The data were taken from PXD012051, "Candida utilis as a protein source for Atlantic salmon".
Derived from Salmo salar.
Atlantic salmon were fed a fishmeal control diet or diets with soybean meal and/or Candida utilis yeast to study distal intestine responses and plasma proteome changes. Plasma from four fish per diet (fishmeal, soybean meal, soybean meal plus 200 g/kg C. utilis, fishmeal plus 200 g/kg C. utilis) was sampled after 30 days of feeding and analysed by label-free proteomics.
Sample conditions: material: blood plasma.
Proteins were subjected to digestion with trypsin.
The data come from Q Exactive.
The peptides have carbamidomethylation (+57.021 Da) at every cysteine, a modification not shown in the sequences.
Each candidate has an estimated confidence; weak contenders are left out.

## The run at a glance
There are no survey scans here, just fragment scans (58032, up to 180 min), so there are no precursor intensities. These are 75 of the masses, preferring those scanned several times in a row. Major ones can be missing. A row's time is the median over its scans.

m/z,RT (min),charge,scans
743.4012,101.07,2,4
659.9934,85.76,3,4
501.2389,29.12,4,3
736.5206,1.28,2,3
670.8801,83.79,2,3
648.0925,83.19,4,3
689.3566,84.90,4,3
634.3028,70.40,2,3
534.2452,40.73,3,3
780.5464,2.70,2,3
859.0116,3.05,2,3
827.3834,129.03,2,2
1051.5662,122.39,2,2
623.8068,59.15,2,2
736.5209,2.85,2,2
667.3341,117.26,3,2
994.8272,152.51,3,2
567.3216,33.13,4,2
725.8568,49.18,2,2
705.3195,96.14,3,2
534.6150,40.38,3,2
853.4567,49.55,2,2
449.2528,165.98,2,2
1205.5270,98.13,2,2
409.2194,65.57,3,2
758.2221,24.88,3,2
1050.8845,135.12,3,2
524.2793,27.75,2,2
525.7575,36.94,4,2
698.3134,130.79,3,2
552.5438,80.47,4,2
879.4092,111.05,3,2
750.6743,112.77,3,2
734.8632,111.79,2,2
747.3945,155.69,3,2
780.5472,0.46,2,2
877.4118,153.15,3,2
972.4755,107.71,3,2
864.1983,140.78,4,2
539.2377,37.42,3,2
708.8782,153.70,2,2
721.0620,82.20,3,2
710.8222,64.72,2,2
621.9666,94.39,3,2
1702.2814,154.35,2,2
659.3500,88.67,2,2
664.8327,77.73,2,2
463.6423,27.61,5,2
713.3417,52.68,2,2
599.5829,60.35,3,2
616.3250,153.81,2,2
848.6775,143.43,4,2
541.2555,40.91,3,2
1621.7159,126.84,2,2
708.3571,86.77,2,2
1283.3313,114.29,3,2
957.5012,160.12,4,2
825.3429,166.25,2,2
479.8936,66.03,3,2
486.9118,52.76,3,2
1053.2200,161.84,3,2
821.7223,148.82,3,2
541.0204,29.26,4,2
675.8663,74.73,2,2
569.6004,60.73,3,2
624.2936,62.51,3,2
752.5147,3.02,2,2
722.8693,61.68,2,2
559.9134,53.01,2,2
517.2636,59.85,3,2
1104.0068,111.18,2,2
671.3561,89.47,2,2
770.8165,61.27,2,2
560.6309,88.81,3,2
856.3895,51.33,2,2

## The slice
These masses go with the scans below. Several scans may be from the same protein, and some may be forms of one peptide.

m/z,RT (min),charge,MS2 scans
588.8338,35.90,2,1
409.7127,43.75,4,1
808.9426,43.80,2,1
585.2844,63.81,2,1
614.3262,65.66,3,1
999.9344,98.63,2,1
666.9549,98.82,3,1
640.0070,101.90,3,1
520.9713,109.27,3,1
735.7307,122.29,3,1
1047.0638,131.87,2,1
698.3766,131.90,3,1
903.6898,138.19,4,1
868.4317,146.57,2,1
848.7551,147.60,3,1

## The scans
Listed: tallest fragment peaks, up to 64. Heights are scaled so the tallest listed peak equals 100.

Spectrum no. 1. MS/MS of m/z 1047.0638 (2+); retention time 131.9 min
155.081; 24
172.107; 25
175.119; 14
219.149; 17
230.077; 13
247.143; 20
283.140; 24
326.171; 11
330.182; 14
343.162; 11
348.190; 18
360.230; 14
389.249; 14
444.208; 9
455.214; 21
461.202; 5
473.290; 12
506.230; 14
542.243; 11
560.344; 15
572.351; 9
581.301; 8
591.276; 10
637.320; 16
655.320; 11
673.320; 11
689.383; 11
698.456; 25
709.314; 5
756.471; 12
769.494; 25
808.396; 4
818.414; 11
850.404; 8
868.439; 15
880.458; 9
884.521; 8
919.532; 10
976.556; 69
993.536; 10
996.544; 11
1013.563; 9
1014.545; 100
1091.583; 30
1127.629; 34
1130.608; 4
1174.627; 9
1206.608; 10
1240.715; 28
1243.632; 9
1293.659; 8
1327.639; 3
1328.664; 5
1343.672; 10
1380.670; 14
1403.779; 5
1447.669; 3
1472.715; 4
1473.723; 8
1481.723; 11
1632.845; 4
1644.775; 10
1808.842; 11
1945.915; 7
Matched peaks: 1014.545 y9+, 1127.629 y10+, 1240.715 y11+, 455.214 internal PVEE, 247.143 b2+, 348.190 b3+, 219.149 a2+, 560.344 y5+, 330.182 b3-H2O+, 343.162 internal LDN, 326.171 internal PVE, 689.383 y6+, 673.320 b6-NH3+, 996.544 y9-H2O+, 542.243 internal PVEES, 444.208 internal TLDN, 1403.779 y12+, 1632.845 y14+
Ranking:
  VFTLDNYLLPVEESINVK, very high
Source protein: Complement C4-B (LOC106581002, A0A1S3NRS7)

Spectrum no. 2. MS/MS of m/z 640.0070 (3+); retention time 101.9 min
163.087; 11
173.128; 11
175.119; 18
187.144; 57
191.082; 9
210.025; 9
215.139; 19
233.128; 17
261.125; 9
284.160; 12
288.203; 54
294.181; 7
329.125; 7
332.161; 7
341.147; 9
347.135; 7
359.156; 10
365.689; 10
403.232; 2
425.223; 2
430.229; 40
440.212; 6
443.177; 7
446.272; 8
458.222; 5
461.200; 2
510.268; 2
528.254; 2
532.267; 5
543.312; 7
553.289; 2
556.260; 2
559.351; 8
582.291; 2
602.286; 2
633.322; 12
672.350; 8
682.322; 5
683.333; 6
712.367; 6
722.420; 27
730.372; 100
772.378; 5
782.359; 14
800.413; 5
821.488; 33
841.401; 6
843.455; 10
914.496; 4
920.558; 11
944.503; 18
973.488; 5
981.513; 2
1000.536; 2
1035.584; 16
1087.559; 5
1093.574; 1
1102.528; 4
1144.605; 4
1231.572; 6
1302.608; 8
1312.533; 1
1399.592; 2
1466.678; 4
Matched peaks: 730.372 y6+, 187.144 internal IT-CO, 288.203 y2+, 430.229 b4+, 215.139 internal IT, 944.503 y8+, 175.119 y1+, 633.322 y5+, 284.160 b3-H2O+, 365.689 y6++, 843.455 y7+, 443.177 internal PTED, 841.401 b9-H2O+, 712.367 y6-H2O+, 683.333 b7-H2O+, 772.378 b8+, 532.267 y4+, 403.232 y3+, 556.260 internal PTEDL
Ranking:
  TSIQDGVASITLPTEDLR picked at isotope +2, very high
Source protein: Complement C4-B (LOC106581002, A0A1S3NRS7)

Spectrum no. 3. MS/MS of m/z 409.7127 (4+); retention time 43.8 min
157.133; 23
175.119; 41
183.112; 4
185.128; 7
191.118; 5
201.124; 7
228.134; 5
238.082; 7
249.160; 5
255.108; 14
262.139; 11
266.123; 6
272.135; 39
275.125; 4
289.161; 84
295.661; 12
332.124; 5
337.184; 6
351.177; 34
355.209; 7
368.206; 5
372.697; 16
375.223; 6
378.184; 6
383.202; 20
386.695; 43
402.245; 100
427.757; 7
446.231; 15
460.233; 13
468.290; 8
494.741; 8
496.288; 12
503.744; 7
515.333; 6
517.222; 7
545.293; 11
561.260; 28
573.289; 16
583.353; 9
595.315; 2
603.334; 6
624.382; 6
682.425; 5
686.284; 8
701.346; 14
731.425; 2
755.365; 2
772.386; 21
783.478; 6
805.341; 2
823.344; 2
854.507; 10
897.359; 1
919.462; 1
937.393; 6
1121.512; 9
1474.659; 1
Matched peaks: 402.245 y3+, 289.161 y2+, 386.695 b7++, 175.119 y1+, 272.135 y2-NH3+, 351.177 b6++, 561.260 b10++, 157.133 a2+, 772.386 b7+, 573.289 b5+, 701.346 b6+, 460.233 b8++, 545.293 a5+, 1121.512 b10+, 494.741 b9-H2O++, 503.744 b9++, 517.222 internal NHHQ, 185.128 b2+, 515.333 y4+, 266.123 internal HQ, 378.184 b7-NH3++, 228.134 internal LN, 275.125 internal HH
Ranking:
  ALNHHQAFSDIINR, very high
Source protein: Complement C4-B (LOC106581002, A0A1S3NRS7)

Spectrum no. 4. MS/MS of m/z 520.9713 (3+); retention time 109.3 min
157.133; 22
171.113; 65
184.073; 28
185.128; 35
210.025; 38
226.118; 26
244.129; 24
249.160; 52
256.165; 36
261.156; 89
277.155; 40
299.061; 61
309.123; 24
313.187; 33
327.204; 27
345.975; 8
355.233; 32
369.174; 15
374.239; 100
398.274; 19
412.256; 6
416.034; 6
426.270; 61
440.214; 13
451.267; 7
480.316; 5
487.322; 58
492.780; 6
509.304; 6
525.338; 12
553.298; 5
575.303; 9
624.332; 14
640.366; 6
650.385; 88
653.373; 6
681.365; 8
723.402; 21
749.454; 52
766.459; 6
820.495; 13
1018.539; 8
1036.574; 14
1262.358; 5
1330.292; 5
Matched peaks: 374.239 y3+, 261.156 y2+, 650.385 y5+, 171.113 b2+, 426.270 b5+, 487.322 y4+, 749.454 y6+, 249.160 internal YI-CO, 277.155 internal YI, 256.165 internal ALA, 185.128 internal AL, 355.233 b4+, 327.204 internal ALAA, 244.129 y2-NH3+, 157.133 internal AL-CO, 723.402 b8-H2O+, 398.274 a5+, 1036.574 y9+, 820.495 y7+, 525.338 b6+, 640.366 b7+
Ranking:
  VALAAVDTAVYILNK, very high
Source protein: Complement C4-B (LOC106581002, A0A1S3NRS7)

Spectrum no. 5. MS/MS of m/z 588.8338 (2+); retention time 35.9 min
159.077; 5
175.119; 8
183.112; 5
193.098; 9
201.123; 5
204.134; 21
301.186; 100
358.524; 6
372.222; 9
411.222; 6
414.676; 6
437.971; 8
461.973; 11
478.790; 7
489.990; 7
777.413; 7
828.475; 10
Matched peaks: 301.186 y3+, 204.134 y2+, 828.475 y8+, 193.098 a2+, 478.790 y9++, 777.413 b7+, 183.112 internal VT-H2O, 201.123 internal VT
Ranking:
  GYKEVVTVPGK, very high
Source protein: Complement C4-B (LOC106581002, A0A1S3NRS7)

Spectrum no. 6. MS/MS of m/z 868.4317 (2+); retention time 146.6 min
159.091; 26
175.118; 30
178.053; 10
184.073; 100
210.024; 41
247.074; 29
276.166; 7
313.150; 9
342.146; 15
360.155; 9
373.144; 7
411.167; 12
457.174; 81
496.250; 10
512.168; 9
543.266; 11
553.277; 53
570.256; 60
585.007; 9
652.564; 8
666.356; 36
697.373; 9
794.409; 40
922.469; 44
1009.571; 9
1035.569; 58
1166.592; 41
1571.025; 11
Matched peaks: 457.174 b4+, 570.256 b5+, 553.277 y5+, 922.469 y8+, 1166.592 y10+, 794.409 y7+, 666.356 y6+, 175.118 y1+, 247.074 internal MD, 342.146 b3+, 496.250 y4+, 360.155 internal MDL, 276.166 y2+
Ranking:
  (-17.03)-QVMDLMLQQIGGYTR, very high
Source protein: Titin homolog (LOC106586767, A0A1S3PQA1)

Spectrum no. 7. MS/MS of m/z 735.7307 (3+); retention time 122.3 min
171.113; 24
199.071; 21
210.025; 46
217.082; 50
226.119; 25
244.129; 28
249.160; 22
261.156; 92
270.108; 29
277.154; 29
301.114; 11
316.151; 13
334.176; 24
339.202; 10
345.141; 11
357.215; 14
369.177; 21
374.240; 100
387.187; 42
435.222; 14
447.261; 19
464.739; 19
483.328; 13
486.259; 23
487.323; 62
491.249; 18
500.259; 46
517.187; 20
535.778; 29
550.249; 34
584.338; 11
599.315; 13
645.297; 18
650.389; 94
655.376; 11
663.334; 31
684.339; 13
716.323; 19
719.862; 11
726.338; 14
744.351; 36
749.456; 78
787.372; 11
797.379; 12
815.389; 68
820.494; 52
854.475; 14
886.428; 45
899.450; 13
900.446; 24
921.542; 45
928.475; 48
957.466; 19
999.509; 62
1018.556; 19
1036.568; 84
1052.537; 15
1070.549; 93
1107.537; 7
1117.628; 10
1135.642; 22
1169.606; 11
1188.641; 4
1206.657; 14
Relative to scan 4, the neutral mass is about 644.28 Da heavier. Recurring here: scan 4's y2+, y3+, y4+, y5+, y6+, y7+ and y9+. Moved by the same mass: that scan's b2+ to 815.389 (b8+ here), b4+ to 999.509 (b10+ here), b5+ to 1070.549 (b11+ here), b6+ to 1169.606 (b12+ here).
Matched peaks: 374.240 y3+, 650.389 y5+, 1070.549 b11+, 261.156 y2+, 1036.568 y9+, 749.456 y6+, 815.389 b8+, 487.323 y4+, 999.509 b10+, 820.494 y7+, 217.082 b2+, 928.475 b9+, 500.259 b10++, 921.542 y8+, 387.187 internal AVDT, 744.351 b7+, 535.778 b11++, 277.154 internal YI, 244.129 y2-NH3+, 171.113 internal VA, 334.176 internal AVY, 1135.642 y10+, 249.160 internal YI-CO, 199.071 b2-H2O+, 517.187 b5+, 464.739 b9++, 1018.556 y9-H2O+, 447.261 internal AVYI, 491.249 b10-H2O++, 1052.537 b11-H2O+, 726.338 b7-H2O+, 435.222 internal TAVY, 357.215 y3-NH3+, 684.339 b14-H2O++, 316.151 internal VDT, 797.379 b8-H2O+, 719.862 b15-H2O++, 1169.606 b12+, 301.114 internal DQG, 345.141 b3+, 1117.628 y10-H2O+
Ranking:
  TDQGDKVALAAVDTAVYILNK, very high
Source protein: Complement C4-B (LOC106581002, A0A1S3NRS7)

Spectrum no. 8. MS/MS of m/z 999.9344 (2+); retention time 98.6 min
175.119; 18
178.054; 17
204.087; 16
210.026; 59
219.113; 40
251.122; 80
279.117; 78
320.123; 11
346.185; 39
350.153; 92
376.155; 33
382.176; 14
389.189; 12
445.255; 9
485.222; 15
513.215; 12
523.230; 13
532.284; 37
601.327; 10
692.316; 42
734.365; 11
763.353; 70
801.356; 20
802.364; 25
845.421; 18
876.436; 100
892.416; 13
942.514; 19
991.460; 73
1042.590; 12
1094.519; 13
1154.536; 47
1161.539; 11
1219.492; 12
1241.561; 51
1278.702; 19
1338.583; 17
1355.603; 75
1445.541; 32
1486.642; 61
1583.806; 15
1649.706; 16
Matched peaks: 876.436 y9+, 350.153 b3+, 251.122 a2+, 279.117 b2+, 1355.603 y13+, 991.460 y10+, 763.353 y8+, 1486.642 y14+, 1241.561 y12+, 1154.536 y11+, 692.316 y7+, 219.113 internal FA, 346.185 y4+, 532.284 y6+, 175.119 y1+, 1338.583 y13-NH3+, 1649.706 y15+, 485.222 a4+, 382.176 internal FAY, 513.215 b4+, 1219.492 b10-NH3+, 445.255 y5+
Ranking:
  MFAYMNSYDLACSVGGGR, high
Source protein: Complement C4-B (LOC106581002, A0A1S3NRS7)

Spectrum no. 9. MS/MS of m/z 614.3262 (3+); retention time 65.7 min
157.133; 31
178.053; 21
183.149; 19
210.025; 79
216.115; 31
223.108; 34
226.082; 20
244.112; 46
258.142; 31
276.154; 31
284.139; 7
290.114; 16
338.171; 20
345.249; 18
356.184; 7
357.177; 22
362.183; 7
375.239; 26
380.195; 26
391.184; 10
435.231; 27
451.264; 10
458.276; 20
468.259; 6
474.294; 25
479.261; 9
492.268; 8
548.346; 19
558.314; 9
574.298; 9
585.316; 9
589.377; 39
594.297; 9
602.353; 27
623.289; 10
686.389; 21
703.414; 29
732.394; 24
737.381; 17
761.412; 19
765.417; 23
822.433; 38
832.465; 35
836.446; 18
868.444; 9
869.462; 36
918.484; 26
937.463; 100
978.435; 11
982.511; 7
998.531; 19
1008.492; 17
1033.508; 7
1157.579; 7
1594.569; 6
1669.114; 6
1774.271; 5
Matched peaks: 937.463 y8+, 589.377 b5+, 822.433 y7+, 832.465 b7+, 703.414 b6+, 602.353 y5+, 375.239 b3+, 474.294 y4+, 765.417 y6+, 357.177 internal LNE, 686.389 b6-NH3+, 458.276 b4-H2O+, 345.249 y3+, 1008.492 y9+, 585.316 y5-NH3+
Ranking:
  KFVTLNEAN(+0.98)GYQEVVK picked at isotope +1, high
Source protein: Complement C4-B (LOC106581002, A0A1S3NRS7)

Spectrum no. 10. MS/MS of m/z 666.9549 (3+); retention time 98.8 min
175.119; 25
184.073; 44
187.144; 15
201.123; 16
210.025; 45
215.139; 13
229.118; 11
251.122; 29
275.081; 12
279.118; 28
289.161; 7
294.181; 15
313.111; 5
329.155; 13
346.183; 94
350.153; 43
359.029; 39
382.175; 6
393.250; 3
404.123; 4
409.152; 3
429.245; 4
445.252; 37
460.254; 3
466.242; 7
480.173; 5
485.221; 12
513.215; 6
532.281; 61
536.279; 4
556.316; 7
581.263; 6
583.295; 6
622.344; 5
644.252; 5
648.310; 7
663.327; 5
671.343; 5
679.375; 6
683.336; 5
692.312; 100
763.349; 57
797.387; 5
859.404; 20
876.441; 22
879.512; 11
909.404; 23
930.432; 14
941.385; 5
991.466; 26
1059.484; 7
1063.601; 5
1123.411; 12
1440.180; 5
Same neutral mass as scan 8, at another charge and at about the same time. Recurring here: that scan's y1+, y4+, y5+, y6+, y7+, y8+, y9+ and y10+.
Matched peaks: 692.312 y7+, 346.183 y4+, 532.281 y6+, 763.349 y8+, 350.153 b3+, 445.252 y5+, 251.122 a2+, 279.118 b2+, 991.466 y10+, 175.119 y1+, 876.441 y9+, 859.404 y9-NH3+, 201.123 internal DL-CO, 329.155 y4-NH3+, 1123.411 b9+, 485.221 a4+, 229.118 internal DL, 289.161 y3+, 513.215 b4+, 382.175 y8++, 480.173 internal NSYD, 644.252 b5+, 409.152 internal YMN
Ranking:
  MFAYMNSYDLACSVGGGR, very high
Source protein: Complement C4-B (LOC106581002, A0A1S3NRS7)

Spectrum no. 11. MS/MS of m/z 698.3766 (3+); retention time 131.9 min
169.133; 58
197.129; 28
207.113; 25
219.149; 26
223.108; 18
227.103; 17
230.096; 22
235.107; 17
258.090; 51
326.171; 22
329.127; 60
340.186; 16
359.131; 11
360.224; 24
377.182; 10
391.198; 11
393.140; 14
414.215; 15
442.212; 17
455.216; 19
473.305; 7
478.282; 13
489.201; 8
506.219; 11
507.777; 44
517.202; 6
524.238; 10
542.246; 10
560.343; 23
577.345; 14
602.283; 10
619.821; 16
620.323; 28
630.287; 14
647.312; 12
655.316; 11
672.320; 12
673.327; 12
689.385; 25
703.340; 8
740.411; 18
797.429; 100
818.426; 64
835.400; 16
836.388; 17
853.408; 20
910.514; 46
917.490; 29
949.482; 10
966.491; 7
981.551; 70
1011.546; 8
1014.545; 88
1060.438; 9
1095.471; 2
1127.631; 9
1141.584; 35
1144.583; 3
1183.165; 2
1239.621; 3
Same neutral mass as scan 1, at another charge and at about the same time. Recurring here: scan 1's y5+, y6+, y9+ and y10+.
Matched peaks: 1014.545 y9+, 818.426 y7+, 507.777 y9++, 917.490 y8+, 219.149 a2+, 689.385 y6+, 360.224 y3+, 560.343 y5+, 326.171 internal PVE, 853.408 b7+, 455.216 internal PVEE, 836.388 b7-NH3+, 835.400 b7-H2O+, 393.140 internal DNY, 391.198 internal NYL, 542.246 internal PVEES, 1127.631 y10+, 966.491 b8+, 473.305 y4+
Ranking:
  VFTLDNYLLPVEESINVK, very high
Source protein: Complement C4-B (LOC106581002, A0A1S3NRS7)

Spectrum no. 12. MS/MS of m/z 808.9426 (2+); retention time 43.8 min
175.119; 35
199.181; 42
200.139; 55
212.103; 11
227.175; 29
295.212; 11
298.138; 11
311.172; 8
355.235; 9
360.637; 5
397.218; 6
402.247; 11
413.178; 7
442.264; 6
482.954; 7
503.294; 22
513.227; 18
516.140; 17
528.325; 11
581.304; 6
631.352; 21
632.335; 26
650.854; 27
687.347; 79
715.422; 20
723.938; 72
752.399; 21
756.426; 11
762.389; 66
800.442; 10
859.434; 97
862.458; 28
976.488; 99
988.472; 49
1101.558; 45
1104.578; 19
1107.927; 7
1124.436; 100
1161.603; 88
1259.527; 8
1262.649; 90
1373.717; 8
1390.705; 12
Matched peaks: 976.488 y9+, 1262.649 y12+, 1161.603 y11+, 687.347 y13-NH3++, 762.389 y7+, 199.181 a2+, 175.119 y1+, 227.175 b2+, 503.294 y5+, 631.352 y6+, 752.399 y14++, 1104.578 y10+, 1390.705 y13+, 756.426 b7+, 402.247 y4+, 800.442 parent-NH3++, 355.235 b3+, 581.304 y11++
Ranking:
  ILQTGKDVMQTGAVR, very high
Source protein: Complement C4-B (LOC106581002, A0A1S3NRS7)

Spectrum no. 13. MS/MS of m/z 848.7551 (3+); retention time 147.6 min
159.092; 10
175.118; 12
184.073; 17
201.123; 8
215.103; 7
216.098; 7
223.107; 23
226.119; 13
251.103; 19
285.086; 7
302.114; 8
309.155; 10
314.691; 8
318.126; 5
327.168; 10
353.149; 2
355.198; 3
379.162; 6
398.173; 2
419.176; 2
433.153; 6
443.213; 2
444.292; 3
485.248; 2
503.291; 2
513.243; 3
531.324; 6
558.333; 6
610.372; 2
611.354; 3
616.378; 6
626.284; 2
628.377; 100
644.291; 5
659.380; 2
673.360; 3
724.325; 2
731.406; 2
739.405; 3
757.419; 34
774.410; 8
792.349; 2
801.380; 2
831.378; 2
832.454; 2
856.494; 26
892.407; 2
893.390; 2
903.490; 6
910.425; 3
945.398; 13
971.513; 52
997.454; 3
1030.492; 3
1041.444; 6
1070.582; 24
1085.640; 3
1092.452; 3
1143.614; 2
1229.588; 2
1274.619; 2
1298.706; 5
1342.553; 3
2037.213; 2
Matched peaks: 628.377 y6+, 971.513 y9+, 757.419 y7+, 856.494 y8+, 1070.582 y10+, 223.107 a2+, 251.103 b2+, 226.119 internal PQ, 175.118 y1+, 309.155 internal PQT-H2O, 327.168 internal PQT, 159.092 Imm-W, 314.691 y6++, 215.103 internal VD, 531.324 y5+, 1041.444 b8+, 318.126 internal WM, 1298.706 y12+, 444.292 y4+, 355.198 internal PSGL, 739.405 y7-H2O+, 611.354 y6-NH3+, 513.243 internal PQTW, 443.213 internal DIVD, 724.325 b6+, 893.390 b7-NH3+, 419.176 internal TWM, 892.407 b7-H2O+, 398.173 b3+, 610.372 y6-H2O+
Ranking:
  SYFPQTWMW(+15.99)DIVDVEPSGLVR picked at isotope +3, low
  SYFPQTWM(+15.99)WDIVDVEPSGLVR picked at isotope +3, very low
These differ only in where the modification sits.
Source protein: Complement C4-B (LOC106581002, A0A1S3NRS7)

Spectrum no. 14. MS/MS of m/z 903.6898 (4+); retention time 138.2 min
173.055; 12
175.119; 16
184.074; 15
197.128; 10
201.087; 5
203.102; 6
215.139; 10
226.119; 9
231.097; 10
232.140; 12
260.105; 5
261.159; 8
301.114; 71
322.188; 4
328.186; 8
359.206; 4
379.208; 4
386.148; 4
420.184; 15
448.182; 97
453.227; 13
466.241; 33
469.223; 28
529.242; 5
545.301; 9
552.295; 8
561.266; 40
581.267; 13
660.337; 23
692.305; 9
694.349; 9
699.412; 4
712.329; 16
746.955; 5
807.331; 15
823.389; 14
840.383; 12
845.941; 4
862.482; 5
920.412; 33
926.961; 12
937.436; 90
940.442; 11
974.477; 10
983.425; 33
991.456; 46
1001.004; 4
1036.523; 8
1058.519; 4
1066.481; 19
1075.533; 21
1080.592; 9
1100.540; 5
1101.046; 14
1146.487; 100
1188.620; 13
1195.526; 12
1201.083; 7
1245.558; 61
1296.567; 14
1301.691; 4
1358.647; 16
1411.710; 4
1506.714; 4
Matched peaks: 937.436 y7+, 991.456 b8+, 920.412 b7+, 469.223 y7++, 1066.481 y8+, 175.119 y1+, 712.329 y5+, 807.331 b6+, 1101.046 b18++ iso1, 1296.567 y10+, 453.227 y3+, 1195.526 y9+, 926.961 b15++, 840.383 y6+, 692.305 b5+, 552.295 y4+, 1100.540 b18++, 529.242 b4+, 322.188 y2+, 386.148 internal PQC, 1411.710 b12-H2O+
Ranking:
  YIDHYDIAPNKVFLYFAEITEEPQCVMFR picked at isotope +3, high
  YIDHYDIAPN(+0.98)KVFLYFAEITEEPQCVMFR picked at isotope +2, very low
A deamidated peptide is hard to tell from a heavier isotope of the unmodified one.
Source protein: Complement C4-B (LOC106581002, A0A1S3NRS7)

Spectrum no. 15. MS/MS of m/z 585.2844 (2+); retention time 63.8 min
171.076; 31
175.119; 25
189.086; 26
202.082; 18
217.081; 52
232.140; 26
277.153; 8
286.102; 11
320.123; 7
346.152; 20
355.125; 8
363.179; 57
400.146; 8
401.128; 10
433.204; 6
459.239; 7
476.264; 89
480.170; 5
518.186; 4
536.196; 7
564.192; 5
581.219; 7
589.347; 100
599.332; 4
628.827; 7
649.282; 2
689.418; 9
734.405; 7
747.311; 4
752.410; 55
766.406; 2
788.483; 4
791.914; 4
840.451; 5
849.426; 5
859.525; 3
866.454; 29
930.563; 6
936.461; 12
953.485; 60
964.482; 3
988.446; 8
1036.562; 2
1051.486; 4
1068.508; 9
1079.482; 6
Matched peaks: 589.347 y5+, 476.264 y4+, 953.485 y8+, 363.179 y3+, 752.410 y6+, 217.081 b2+, 866.454 y7+, 232.140 y2+, 189.086 a2+, 175.119 y1+, 346.152 y3-NH3+, 202.082 internal SN, 936.461 y8-NH3+, 286.102 b3-H2O+, 401.128 b4-NH3+, 1068.508 y9+, 400.146 b4-H2O+, 277.153 internal YL, 581.219 b5+, 459.239 y4-NH3+, 480.170 internal DSNY, 849.426 y7-NH3+, 564.192 b5-NH3+, 1051.486 y9-NH3+
Ranking:
  TDSNYLIMGR, very high
Source protein: Complement C4-B (LOC106581002, A0A1S3NRS7)

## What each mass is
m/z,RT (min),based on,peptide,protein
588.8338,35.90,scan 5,GYKEVVTVPGK,Complement C4-B (A0A1S3NRS7)
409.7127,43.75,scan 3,ALNHHQAFSDIINR,Complement C4-B (A0A1S3NRS7)
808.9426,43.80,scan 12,ILQTGKDVMQTGAVR,Complement C4-B (A0A1S3NRS7)
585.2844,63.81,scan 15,TDSNYLIMGR,Complement C4-B (A0A1S3NRS7)
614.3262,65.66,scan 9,KFVTLNEAN(+0.98)GYQEVVK picked at isotope +1,Complement C4-B (A0A1S3NRS7)
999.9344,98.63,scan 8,MFAYMNSYDLACSVGGGR,Complement C4-B (A0A1S3NRS7)
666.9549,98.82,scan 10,MFAYMNSYDLACSVGGGR,Complement C4-B (A0A1S3NRS7)
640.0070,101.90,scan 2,TSIQDGVASITLPTEDLR picked at isotope +2,Complement C4-B (A0A1S3NRS7)
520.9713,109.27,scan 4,VALAAVDTAVYILNK,Complement C4-B (A0A1S3NRS7)
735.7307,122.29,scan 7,TDQGDKVALAAVDTAVYILNK,Complement C4-B (A0A1S3NRS7)
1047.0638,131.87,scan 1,VFTLDNYLLPVEESINVK,Complement C4-B (A0A1S3NRS7)
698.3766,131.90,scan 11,VFTLDNYLLPVEESINVK,Complement C4-B (A0A1S3NRS7)
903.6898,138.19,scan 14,YIDHYDIAPNKVFLYFAEITEEPQCVMFR picked at isotope +3,Complement C4-B (A0A1S3NRS7)
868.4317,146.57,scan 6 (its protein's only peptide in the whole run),(-17.03)-QVMDLMLQQIGGYTR,Titin homolog (A0A1S3PQA1) (rests on one peptide)
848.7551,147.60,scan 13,SYFPQTWMW(+15.99)DIVDVEPSGLVR picked at isotope +3 (site uncertain),Complement C4-B (A0A1S3NRS7)

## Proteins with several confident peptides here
- Scans 1, 2, 3, 4, 5, 7, 8, 9, 10, 11, 12, 13, 14 and 15: 12 peptides of Complement C4-B (LOC106581002, A0A1S3NRS7). These scans cover residues 69-84, 153-170, 292-309, 585-605, 614-631, 670-683, 769-789, 878-888, 1482-1510, 1619-1633 and 1648-1657 of its 1716 residues.